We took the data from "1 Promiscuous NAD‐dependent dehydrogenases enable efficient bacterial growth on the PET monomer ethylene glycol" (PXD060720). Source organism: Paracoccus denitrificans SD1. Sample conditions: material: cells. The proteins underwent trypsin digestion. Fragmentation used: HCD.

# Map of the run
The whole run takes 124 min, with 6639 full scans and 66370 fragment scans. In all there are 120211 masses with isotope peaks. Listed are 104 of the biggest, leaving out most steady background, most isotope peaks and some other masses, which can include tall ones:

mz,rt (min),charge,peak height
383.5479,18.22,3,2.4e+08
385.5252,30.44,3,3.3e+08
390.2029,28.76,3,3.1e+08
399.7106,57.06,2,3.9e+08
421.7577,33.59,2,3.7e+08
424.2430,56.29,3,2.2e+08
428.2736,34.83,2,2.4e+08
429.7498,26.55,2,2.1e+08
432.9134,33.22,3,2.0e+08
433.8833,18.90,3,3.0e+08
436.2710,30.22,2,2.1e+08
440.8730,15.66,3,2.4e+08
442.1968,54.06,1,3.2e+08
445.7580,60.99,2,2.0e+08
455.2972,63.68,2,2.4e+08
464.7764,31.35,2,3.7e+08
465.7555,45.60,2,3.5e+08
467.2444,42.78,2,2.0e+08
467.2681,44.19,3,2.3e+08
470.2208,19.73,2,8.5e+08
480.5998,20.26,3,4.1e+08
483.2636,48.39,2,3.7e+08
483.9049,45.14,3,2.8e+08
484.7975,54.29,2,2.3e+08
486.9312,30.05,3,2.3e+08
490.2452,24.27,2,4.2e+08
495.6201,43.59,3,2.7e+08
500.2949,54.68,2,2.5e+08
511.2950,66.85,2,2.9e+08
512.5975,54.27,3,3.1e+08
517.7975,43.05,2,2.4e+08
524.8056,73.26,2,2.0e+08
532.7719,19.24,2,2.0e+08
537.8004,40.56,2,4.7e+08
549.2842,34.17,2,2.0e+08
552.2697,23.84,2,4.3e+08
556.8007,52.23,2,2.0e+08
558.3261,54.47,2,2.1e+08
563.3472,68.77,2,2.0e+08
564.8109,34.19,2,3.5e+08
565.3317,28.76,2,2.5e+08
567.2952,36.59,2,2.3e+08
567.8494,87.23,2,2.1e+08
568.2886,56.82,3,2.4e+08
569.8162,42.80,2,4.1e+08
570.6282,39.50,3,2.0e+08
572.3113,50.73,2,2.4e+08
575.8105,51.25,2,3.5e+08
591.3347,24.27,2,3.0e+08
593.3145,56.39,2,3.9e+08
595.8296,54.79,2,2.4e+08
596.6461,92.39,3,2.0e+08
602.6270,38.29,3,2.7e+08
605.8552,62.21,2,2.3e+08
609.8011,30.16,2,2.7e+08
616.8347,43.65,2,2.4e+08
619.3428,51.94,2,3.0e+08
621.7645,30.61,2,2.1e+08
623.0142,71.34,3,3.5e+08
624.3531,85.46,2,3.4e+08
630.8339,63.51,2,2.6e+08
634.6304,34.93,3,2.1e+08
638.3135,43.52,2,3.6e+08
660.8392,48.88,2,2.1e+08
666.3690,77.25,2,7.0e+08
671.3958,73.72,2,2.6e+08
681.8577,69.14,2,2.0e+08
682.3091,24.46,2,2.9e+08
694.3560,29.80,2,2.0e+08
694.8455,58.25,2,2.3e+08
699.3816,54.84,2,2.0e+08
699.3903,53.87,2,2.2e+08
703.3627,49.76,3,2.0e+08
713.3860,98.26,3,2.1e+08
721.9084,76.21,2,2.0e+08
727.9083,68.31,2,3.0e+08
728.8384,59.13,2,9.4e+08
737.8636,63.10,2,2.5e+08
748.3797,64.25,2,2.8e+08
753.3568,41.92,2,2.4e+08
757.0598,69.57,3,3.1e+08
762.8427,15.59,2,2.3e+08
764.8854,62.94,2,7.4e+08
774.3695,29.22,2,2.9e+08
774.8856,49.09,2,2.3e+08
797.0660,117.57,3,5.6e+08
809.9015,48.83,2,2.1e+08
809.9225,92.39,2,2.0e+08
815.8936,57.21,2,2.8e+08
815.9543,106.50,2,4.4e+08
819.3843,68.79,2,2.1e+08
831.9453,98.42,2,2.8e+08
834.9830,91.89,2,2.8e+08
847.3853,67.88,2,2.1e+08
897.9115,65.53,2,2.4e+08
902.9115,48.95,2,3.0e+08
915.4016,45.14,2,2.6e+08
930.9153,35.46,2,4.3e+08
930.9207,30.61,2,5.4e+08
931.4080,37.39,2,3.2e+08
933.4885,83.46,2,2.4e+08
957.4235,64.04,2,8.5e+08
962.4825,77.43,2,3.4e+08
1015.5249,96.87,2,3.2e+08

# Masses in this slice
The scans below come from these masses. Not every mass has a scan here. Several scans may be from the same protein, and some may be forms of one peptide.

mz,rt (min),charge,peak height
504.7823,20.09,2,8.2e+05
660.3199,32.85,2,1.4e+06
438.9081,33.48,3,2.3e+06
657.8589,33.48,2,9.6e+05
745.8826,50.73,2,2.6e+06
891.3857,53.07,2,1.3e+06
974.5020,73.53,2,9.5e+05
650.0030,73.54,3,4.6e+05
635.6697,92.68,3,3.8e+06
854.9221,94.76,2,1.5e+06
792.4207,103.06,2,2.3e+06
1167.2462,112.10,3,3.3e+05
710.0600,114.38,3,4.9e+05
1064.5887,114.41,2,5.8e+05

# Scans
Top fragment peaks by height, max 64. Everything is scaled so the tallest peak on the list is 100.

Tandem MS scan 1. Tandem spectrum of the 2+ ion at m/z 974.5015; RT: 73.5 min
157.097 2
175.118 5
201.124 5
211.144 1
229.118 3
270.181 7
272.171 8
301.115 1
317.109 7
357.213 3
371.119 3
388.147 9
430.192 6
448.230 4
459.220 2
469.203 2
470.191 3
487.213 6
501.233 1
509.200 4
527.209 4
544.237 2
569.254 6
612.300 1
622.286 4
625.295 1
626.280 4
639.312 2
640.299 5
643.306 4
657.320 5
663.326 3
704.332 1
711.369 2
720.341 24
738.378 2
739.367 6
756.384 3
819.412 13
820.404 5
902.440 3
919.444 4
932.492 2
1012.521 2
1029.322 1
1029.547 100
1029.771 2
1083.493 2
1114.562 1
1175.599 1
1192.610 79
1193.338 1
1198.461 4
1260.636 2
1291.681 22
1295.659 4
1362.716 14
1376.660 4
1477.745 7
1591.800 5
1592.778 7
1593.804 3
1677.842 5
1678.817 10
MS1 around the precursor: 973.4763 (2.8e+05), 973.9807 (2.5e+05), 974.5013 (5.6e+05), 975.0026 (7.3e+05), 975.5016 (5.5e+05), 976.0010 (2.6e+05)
Fragment ions: {"y9": 1029.547, "y10": 1192.610, "y6": 720.341, "y11": 1291.681, "y12": 1362.716, "y7": 819.412, "y15": 1678.817, "internal SNDA": 388.147, "y13": 1477.745, "internal SND": 317.109, "b3": 270.181, "y13²⁺": 739.367, "internal ISND": 430.192, "b6-NH3": 569.254, "y1": 175.118, "b7": 657.320, "b7-NH3": 640.299, "y14": 1591.800, "internal IS": 201.124, "y3": 448.230, "b9": 919.444, "b8": 756.384, "b4": 357.213, "y5": 663.326, "b2": 157.097, "b7-H2O": 639.312, "y9-NH3": 1012.521, "y8": 932.492, "b8-H2O": 738.378, "internal NDA": 301.115, "internal PI": 211.144}
First choice: GVISNDAVYPIVGSQSWR
Certainty: 0.99
From: Periplasmic glucan biosynthesis protein, MdoG (Pden_4350, A1BA70)

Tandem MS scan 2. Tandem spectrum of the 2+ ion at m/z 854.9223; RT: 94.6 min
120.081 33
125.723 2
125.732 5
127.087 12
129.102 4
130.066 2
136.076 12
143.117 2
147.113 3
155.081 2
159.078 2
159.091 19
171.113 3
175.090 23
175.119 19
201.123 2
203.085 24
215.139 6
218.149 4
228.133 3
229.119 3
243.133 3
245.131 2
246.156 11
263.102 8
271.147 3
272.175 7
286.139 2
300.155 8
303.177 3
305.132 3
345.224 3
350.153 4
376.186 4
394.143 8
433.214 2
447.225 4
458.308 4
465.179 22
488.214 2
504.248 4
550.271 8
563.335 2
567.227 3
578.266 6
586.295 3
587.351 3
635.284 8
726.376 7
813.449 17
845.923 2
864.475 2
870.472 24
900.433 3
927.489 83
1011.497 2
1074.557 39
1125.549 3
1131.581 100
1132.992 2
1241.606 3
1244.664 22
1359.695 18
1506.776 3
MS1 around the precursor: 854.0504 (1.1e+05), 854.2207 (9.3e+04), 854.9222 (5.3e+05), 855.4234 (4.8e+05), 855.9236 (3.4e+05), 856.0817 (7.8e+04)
Fragment ions: {"y11": 1131.581, "y9": 927.489, "y10": 1074.557, "imm. F": 120.081, "y8": 870.472, "b2": 203.085, "a2": 175.090, "b4": 465.179, "y12": 1244.664, "y1": 175.119, "y13": 1359.695, "y7": 813.449, "internal GP-CO": 127.087, "y2": 246.156, "internal MFD": 394.143, "internal FD": 263.102, "b6": 635.284, "a5": 550.271, "b5": 578.266, "internal EL-CO": 215.139, "b3": 350.153, "y4": 458.308, "internal FDL": 376.186, "internal LG": 171.113, "y3": 345.224, "y5": 587.351, "internal EL": 243.133, "internal DL": 229.119, "internal DLG": 286.139, "internal DL-CO": 201.123, "internal GP": 155.081, "p-H2O²⁺": 845.923, "internal LG-CO": 143.117}
First choice: AMFDLGFGGPEELVAR
Certainty: 0.99
From: Periplasmic glucan biosynthesis protein, MdoG (Pden_4350, A1BA70)

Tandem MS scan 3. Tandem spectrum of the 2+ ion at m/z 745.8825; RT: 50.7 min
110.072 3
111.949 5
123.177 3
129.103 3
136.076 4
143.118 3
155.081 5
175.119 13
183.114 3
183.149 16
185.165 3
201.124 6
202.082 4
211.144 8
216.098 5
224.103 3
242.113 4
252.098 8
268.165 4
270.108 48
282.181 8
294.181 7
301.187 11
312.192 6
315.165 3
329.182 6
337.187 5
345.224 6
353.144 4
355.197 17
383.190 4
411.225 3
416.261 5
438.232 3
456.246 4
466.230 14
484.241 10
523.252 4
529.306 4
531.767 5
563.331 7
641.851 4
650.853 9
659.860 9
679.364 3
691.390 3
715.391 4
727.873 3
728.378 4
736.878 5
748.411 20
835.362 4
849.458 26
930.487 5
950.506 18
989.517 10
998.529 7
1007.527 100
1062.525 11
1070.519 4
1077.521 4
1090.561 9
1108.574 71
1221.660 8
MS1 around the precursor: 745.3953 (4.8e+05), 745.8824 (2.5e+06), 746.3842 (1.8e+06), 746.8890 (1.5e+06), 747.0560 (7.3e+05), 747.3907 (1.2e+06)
Fragment ions: {"y10": 1007.527, "y11": 1108.574, "b3": 270.108, "y8": 849.458, "y7": 748.411, "y9": 950.506, "a4": 355.197, "internal PL-CO": 183.149, "b5-H2O": 466.230, "y1": 175.119, "b5": 484.241, "y10-H2O": 989.517, "y13²⁺": 659.860, "y13-H2O²⁺": 650.853, "y11-H2O": 1090.561, "y12": 1221.660, "b3-H2O": 252.098, "internal PL": 211.144, "y5": 563.331, "internal PLT-H2O": 294.181, "internal PLT": 312.192, "y3": 345.224, "p-H2O²⁺": 736.878, "y4": 416.261, "internal GP": 155.081, "internal GPL": 268.165, "b6-H2O": 523.252, "a5": 456.246, "a3": 242.113, "b4": 383.190, "y6": 691.390, "y14-H2O²⁺": 679.364}
First choice: DGPLTGTTGQFAAVR
Certainty: 0.99
From: Periplasmic glucan biosynthesis protein, MdoG (Pden_4350, A1BA70)

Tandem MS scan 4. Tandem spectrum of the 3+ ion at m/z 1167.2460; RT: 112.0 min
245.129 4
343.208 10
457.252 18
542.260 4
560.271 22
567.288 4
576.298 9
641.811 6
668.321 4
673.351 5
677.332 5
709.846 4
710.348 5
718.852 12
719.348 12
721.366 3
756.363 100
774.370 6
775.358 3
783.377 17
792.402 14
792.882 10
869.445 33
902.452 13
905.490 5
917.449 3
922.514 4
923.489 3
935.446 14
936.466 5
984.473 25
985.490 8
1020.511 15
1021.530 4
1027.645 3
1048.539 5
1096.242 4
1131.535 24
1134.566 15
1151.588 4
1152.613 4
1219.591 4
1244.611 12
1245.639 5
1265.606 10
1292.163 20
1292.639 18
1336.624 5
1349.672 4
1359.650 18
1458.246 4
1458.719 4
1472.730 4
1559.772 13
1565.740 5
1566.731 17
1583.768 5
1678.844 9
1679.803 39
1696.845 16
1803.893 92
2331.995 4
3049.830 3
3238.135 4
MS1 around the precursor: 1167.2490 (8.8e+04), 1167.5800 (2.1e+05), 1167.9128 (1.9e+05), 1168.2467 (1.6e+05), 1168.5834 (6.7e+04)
Fragment ions: {"y7": 756.363, "y16": 1803.893, "b16-NH3": 1679.803, "y8": 869.445, "y9": 984.473, "y10": 1131.535, "internal PFSLD": 560.271, "y12": 1359.650, "y4": 457.252, "b15-H2O²⁺": 783.377, "b15-NH3": 1566.731, "b16": 1696.845, "b9-NH3": 1020.511, "b11-NH3": 1134.566, "b7-NH3": 792.402, "y16²⁺": 902.452, "y14": 1559.772, "y11": 1244.611, "b14-NH3²⁺": 719.348, "b14-H2O²⁺": 718.852, "b12-NH3": 1265.606, "y3": 343.208, "b16-H2O": 1678.844, "b11²⁺": 576.298, "b12²⁺": 641.811, "internal PFSLDL": 673.351, "b8-NH3": 905.490, "b15-H2O": 1565.740, "b13-NH3": 1336.624, "b13²⁺": 677.332, "b15": 1583.768, "b13-H2O²⁺": 668.321, "b8": 922.514, "y13": 1472.730, "internal PF": 245.129, "b11": 1151.588, "b11-H2O²⁺": 567.288, "b6-NH3": 721.366}
First choice: QPVHLYALDGGMATEIPFSLDLFDIPSDNPAR
Certainty: 0.99
From: Periplasmic glucan biosynthesis protein, MdoG (Pden_4350, A1BA70)

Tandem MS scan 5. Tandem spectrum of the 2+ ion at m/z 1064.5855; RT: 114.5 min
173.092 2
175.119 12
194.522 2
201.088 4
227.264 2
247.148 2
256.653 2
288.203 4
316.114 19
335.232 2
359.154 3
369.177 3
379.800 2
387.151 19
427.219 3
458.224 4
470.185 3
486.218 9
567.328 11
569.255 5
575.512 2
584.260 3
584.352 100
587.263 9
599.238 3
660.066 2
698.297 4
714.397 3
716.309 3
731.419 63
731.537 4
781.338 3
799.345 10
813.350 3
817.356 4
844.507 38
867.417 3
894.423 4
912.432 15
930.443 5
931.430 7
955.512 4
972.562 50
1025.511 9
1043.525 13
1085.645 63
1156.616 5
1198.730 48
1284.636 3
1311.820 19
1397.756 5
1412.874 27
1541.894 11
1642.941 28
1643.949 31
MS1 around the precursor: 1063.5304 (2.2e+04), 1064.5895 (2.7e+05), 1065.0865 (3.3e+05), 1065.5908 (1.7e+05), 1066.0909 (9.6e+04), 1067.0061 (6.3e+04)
Fragment ions: {"y5": 584.352, "y6": 731.419, "y9": 1085.645, "y8": 972.562, "y10": 1198.730, "y7": 844.507, "y14 M+1": 1643.949, "y14": 1642.941, "y12": 1412.874, "y11": 1311.820, "b4": 387.151, "b3": 316.114, "b9-H2O": 912.432, "b10": 1043.525, "y1": 175.119, "y5-NH3": 567.328, "y13": 1541.894, "b8-H2O": 799.345, "b5": 486.218, "b10-H2O": 1025.511, "b6": 587.263, "b9": 930.443, "b11": 1156.616, "b6-H2O": 569.255, "b13": 1397.756, "b8": 817.356, "b2": 201.088, "y2": 288.203, "b7-H2O": 698.297, "a5": 458.224, "b7": 716.309, "y6-NH3": 714.397, "a4": 359.154, "a2": 173.092}
First choice: AEDAVTETLLLQLFPAQLR
Certainty: 0.99
From: Periplasmic glucan biosynthesis protein, MdoG (Pden_4350, A1BA70)

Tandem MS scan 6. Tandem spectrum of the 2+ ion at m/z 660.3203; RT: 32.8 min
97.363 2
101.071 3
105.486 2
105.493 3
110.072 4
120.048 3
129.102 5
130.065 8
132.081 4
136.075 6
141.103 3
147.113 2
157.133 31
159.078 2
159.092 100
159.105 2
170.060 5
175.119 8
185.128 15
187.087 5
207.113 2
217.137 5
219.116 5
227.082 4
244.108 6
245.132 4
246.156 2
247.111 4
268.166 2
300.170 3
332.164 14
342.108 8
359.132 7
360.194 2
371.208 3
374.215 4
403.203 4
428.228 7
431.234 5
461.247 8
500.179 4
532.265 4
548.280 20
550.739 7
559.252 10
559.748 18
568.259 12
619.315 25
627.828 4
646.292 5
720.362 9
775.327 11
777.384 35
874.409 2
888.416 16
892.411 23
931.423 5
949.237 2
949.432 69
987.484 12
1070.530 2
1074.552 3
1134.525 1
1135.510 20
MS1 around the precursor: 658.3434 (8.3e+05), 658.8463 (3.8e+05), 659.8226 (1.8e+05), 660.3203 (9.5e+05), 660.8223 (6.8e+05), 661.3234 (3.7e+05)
Fragment ions: {"imm. W": 159.092, "y10": 949.432, "y8": 777.384, "a2": 157.133, "y6": 619.315, "y9": 892.411, "y11": 1135.510, "y5": 548.280, "y11-NH3²⁺": 559.748, "b2": 185.128, "y11²⁺": 568.259, "y11-H2O²⁺": 559.252, "y7": 720.362, "y1": 175.119, "y4": 461.247, "b4": 428.228, "internal WGD": 359.132, "internal WG": 244.108, "y10-H2O": 931.423, "y3": 374.215, "internal LW": 300.170, "imm. Q": 101.071, "b3": 371.208, "y2": 246.156}
First choice: ALWGDGTASSQAR
Certainty: 0.99
From: Periplasmic glucan biosynthesis protein, MdoG (Pden_4350, A1BA70)

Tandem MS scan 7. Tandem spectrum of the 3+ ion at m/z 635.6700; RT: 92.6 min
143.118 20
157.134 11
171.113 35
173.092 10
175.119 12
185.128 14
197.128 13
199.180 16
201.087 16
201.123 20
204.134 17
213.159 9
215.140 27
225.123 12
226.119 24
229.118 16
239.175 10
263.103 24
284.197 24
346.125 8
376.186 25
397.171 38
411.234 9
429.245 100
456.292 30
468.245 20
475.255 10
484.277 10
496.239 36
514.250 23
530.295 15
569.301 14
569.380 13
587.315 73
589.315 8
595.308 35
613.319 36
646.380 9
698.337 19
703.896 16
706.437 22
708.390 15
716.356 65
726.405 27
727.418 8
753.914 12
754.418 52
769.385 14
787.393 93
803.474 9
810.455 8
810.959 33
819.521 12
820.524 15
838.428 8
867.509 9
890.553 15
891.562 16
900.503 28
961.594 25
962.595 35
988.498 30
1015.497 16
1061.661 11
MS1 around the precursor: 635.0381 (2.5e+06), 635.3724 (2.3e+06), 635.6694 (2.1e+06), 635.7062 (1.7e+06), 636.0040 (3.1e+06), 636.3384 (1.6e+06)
Fragment ions: none made
First choice: unidentified
Several fragments fit a peptide of similar m/z: VAILTDETVAALHLPALR/3 at m/z 635.04, with b2 171.113, y1 175.119, b3 284.197, y4 456.292, y5 569.380, y6 706.437, y7 819.521, y8 890.553, y9 961.594

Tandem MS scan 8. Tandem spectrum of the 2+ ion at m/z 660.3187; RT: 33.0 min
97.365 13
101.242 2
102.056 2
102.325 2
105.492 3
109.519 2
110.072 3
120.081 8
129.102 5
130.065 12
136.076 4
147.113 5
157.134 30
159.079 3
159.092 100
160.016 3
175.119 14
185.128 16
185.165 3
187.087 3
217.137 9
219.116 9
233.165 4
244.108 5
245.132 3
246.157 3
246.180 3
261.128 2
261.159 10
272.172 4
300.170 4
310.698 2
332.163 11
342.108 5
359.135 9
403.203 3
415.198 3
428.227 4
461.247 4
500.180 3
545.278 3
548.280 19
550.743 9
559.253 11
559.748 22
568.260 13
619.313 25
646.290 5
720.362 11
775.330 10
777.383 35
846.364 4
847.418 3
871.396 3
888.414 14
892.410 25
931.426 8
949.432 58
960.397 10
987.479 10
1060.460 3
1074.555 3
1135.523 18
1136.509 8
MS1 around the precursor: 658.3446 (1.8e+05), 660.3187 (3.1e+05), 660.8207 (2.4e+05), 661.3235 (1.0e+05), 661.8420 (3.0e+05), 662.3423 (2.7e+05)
Same precursor as scan 6 and at about the same time. Recurring here: that scan's y4, y5, y6, y7, y8, y9, y10 and y11²⁺.
Fragment ions: {"imm. W": 159.092, "y10": 949.432, "y8": 777.383, "a2": 157.134, "y6": 619.313, "y9": 892.410, "y11-NH3²⁺": 559.748, "y5": 548.280, "b2": 185.128, "y1": 175.119, "y11²⁺": 568.260, "y11-H2O²⁺": 559.253, "y7": 720.362, "internal WGD": 359.135, "y10-H2O": 931.426, "internal WG": 244.108, "internal LW": 300.170, "y4": 461.247, "b4": 428.227, "y2": 246.157}
First choice: ALWGDGTASSQAR
Certainty: 0.99
From: Periplasmic glucan biosynthesis protein, MdoG (Pden_4350, A1BA70)

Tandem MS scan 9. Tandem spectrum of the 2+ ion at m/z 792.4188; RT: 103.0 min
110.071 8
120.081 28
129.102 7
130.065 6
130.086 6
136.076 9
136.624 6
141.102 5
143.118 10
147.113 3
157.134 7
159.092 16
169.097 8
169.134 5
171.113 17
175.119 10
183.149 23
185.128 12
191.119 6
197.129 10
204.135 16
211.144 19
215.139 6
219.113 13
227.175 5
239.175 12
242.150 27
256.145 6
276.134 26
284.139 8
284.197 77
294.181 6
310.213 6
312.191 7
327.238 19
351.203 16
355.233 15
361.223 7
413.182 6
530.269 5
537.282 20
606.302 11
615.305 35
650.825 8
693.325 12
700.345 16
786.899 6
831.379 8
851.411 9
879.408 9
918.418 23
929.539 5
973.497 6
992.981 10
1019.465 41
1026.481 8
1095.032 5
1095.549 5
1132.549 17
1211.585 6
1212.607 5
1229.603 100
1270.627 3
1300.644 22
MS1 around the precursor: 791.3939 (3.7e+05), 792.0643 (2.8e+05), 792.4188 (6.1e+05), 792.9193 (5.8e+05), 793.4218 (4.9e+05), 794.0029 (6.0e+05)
Fragment ions: {"y10": 1229.603, "b3": 284.197, "y8": 1019.465, "y10²⁺": 615.305, "imm. F": 120.081, "internal GIA": 242.150, "internal PL-CO": 183.149, "y7": 918.418, "y11": 1300.644, "y4": 537.282, "internal PL": 211.144, "a4": 327.238, "b2": 171.113, "y9": 1132.549, "y5": 700.345, "imm. W": 159.092, "y3": 351.203, "y2": 204.135, "b4": 355.233, "internal IA": 185.128, "internal PLTSMY": 693.325, "y10-H2O²⁺": 606.302, "internal LT-H2O": 197.129, "a2": 143.118, "imm. Y": 136.076, "y6": 831.379, "internal AP": 169.097, "y11²⁺": 650.825, "internal PLT": 312.191, "internal IA-CO": 157.134, "y1-H2O": 129.102, "y10-H2O": 1211.585, "y1-NH3": 130.086, "internal LT": 215.139, "internal PLT-H2O": 294.181, "internal AP-CO": 141.102, "y1": 147.113}
First choice: LGIAPLTSMYWFGK
Certainty: 0.99
From: Periplasmic glucan biosynthesis protein, MdoG (Pden_4350, A1BA70)

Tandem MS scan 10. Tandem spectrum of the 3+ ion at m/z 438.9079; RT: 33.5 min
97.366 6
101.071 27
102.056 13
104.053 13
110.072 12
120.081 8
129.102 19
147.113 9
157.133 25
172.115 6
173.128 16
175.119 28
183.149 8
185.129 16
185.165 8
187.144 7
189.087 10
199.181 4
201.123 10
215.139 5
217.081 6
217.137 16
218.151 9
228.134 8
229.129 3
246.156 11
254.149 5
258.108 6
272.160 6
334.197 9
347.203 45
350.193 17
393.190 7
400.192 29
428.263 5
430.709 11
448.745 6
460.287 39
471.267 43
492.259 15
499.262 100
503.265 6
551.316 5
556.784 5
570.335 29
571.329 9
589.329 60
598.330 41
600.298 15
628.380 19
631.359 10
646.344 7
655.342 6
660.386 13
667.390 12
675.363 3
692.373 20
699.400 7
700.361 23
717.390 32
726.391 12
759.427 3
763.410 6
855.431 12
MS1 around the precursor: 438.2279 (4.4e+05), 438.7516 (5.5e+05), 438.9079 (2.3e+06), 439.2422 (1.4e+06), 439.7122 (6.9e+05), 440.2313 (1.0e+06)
Fragment ions: {"b5": 499.262, "y5": 589.329, "y3": 347.203, "a5": 471.267, "b6": 598.330, "y4": 460.287, "y6": 717.390, "a6": 570.335, "b4": 400.192, "y1": 175.119, "imm. Q": 101.071, "y6-NH3": 700.361, "y6-H2O²⁺": 350.193, "imm. E": 102.056, "b7": 726.391, "b8": 855.431, "y2": 246.156, "internal VQ": 228.134, "internal IT-CO": 187.144, "internal QE": 258.108, "internal IT": 215.139, "y2-NH3": 229.129}
First choice: RGEGVVQEITAR
Certainty: 0.99
From: Periplasmic glucan biosynthesis protein, MdoG (Pden_4350, A1BA70)

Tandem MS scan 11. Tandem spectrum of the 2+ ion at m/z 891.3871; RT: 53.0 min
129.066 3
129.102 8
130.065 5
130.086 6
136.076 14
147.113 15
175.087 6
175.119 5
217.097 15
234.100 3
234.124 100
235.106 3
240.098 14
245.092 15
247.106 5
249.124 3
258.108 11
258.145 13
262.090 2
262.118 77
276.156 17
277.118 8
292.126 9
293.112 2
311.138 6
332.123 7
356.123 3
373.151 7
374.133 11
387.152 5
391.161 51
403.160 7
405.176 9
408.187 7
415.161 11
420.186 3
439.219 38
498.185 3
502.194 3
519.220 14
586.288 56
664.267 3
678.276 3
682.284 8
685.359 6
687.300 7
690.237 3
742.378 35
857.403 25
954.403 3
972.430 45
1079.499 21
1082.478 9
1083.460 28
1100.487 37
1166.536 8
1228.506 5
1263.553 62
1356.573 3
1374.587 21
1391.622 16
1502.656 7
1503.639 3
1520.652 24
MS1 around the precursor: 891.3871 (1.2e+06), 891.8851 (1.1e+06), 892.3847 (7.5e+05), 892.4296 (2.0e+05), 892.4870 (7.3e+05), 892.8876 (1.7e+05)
Fragment ions: {"a2": 234.124, "b2": 262.118, "y10": 1263.553, "y4": 586.288, "b3": 391.161, "y8": 972.430, "y3": 439.219, "y9": 1100.487, "y6": 742.378, "y9-NH3": 1083.460, "y7": 857.403, "y12": 1520.652, "y11-NH3": 1374.587, "y2": 276.156, "y11": 1391.622, "b2-NH3": 245.092, "y1": 147.113, "imm. Y": 136.076, "b4": 519.220, "internal EQ-H2O": 240.098, "y2-H2O": 258.145, "internal EQ": 258.108, "b3-NH3": 374.133, "y9-H2O": 1082.478, "internal FEQ": 405.176, "b5": 682.284, "internal FE": 277.118, "y1-H2O": 129.102, "y12-H2O": 1502.656, "y11-H2O²⁺": 687.300, "b3-H2O": 373.151, "y5": 685.359, "y1-NH3": 130.086, "internal FY": 311.138, "internal DDGV": 387.152, "b4-NH3": 502.194, "b5-H2O": 664.267, "internal QYQ": 420.186, "internal FE-CO": 249.124, "y12-NH3": 1503.639, "internal YE": 293.112}
First choice: NFEQYQDDGVFYEK
Certainty: 0.99
From: Periplasmic glucan biosynthesis protein, MdoG (Pden_4350, A1BA70)

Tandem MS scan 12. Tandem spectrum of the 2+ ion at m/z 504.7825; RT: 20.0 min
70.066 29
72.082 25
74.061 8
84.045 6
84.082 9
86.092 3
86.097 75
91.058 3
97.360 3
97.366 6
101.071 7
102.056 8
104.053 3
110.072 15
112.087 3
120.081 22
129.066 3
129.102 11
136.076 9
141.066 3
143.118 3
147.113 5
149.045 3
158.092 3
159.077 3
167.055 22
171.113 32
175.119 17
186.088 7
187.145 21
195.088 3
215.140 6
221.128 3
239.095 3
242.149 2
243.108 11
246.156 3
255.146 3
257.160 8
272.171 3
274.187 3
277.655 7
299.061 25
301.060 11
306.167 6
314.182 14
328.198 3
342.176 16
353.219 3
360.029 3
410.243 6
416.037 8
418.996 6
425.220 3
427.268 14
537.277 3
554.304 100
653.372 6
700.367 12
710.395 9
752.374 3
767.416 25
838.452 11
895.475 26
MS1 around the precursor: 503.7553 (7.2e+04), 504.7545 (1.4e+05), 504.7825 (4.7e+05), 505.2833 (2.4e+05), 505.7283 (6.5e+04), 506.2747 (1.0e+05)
Fragment ions: {"y5": 554.304, "imm. L/I": 86.097, "b2": 171.113, "imm. P": 70.066, "y10": 895.475, "imm. V": 72.082, "y8": 767.416, "y1": 175.119, "y9": 838.452, "internal GAGG": 243.108, "y7": 710.395, "imm. Q": 101.071, "internal GQ": 186.088, "y5²⁺": 277.655, "imm. Q-NH3": 84.045, "y6": 653.372, "y2-NH3": 255.146, "a2": 143.118, "y2": 272.171, "y5-NH3": 537.277, "internal GA": 129.066, "y1-NH3": 158.092, "imm. R-NH3": 112.087, "b3": 242.149}
First choice: IGAGGVPGQPR
Certainty: 0.99
From: Periplasmic glucan biosynthesis protein, MdoG (Pden_4350, A1BA70)

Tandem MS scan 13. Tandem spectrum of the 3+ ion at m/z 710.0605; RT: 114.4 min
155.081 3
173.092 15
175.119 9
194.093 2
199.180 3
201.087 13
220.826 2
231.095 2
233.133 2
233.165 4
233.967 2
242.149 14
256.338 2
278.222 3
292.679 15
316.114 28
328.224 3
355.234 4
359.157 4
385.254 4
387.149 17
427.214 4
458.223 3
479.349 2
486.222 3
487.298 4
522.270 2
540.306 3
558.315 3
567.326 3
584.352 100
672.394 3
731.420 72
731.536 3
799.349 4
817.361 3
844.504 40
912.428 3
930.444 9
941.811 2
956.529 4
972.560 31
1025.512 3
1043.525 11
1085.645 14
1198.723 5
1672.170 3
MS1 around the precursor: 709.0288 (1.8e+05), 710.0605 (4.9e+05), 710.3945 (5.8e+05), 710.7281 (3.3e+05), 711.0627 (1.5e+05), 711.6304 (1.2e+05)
Same neutral mass as scan 5, at another charge and at about the same time. Recurring here: scan 5's b10, y1, y5, y6, y7, y8, y9 and y10.
Fragment ions: {"y5": 584.352, "y6": 731.420, "y7": 844.504, "y8": 972.560, "b3": 316.114, "b4": 387.149, "y5²⁺": 292.679, "a2": 173.092, "y9": 1085.645, "internal LQ": 242.149, "b2": 201.087, "b10": 1043.525, "b9": 930.444, "y1": 175.119, "y10": 1198.723, "b8-H2O": 799.349, "a4": 359.157, "y4": 487.298, "internal LLQ": 355.234, "b5": 486.222, "y5-NH3": 567.326, "b10-H2O": 1025.512, "b9-H2O": 912.428, "b8": 817.361, "a5": 458.223, "internal TLL": 328.224, "internal TE": 231.095}
First choice: AEDAVTETLLLQLFPAQLR
Certainty: 0.99
From: Periplasmic glucan biosynthesis protein, MdoG (Pden_4350, A1BA70)

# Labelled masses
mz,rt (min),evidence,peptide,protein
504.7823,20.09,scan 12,IGAGGVPGQPR,"Periplasmic glucan biosynthesis protein, MdoG (A1BA70)"
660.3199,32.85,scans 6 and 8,ALWGDGTASSQAR,"Periplasmic glucan biosynthesis protein, MdoG (A1BA70)"
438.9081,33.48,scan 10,RGEGVVQEITAR,"Periplasmic glucan biosynthesis protein, MdoG (A1BA70)"
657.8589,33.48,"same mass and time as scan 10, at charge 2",RGEGVVQEITAR,"Periplasmic glucan biosynthesis protein, MdoG (A1BA70)"
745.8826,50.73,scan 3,DGPLTGTTGQFAAVR,"Periplasmic glucan biosynthesis protein, MdoG (A1BA70)"
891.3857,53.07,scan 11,NFEQYQDDGVFYEK,"Periplasmic glucan biosynthesis protein, MdoG (A1BA70)"
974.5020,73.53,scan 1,GVISNDAVYPIVGSQSWR,"Periplasmic glucan biosynthesis protein, MdoG (A1BA70)"
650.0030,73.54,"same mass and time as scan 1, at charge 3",GVISNDAVYPIVGSQSWR,"Periplasmic glucan biosynthesis protein, MdoG (A1BA70)"
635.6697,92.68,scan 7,unknown,-
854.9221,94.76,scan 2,AMFDLGFGGPEELVAR,"Periplasmic glucan biosynthesis protein, MdoG (A1BA70)"
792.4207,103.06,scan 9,LGIAPLTSMYWFGK,"Periplasmic glucan biosynthesis protein, MdoG (A1BA70)"
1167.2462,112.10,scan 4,QPVHLYALDGGMATEIPFSLDLFDIPSDNPAR,"Periplasmic glucan biosynthesis protein, MdoG (A1BA70)"
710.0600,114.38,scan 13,AEDAVTETLLLQLFPAQLR,"Periplasmic glucan biosynthesis protein, MdoG (A1BA70)"
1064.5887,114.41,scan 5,AEDAVTETLLLQLFPAQLR,"Periplasmic glucan biosynthesis protein, MdoG (A1BA70)"

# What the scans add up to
- Scans 1, 2, 3, 4, 5, 6, 8, 9, 10, 11, 12 and 13: 10 peptides of Periplasmic glucan biosynthesis protein, MdoG (Pden_4350, A1BA70). These scans cover residues 89-101, 111-142, 239-250, 260-273, 333-346, 405-430, 461-494 and 508-526 of its 533 residues.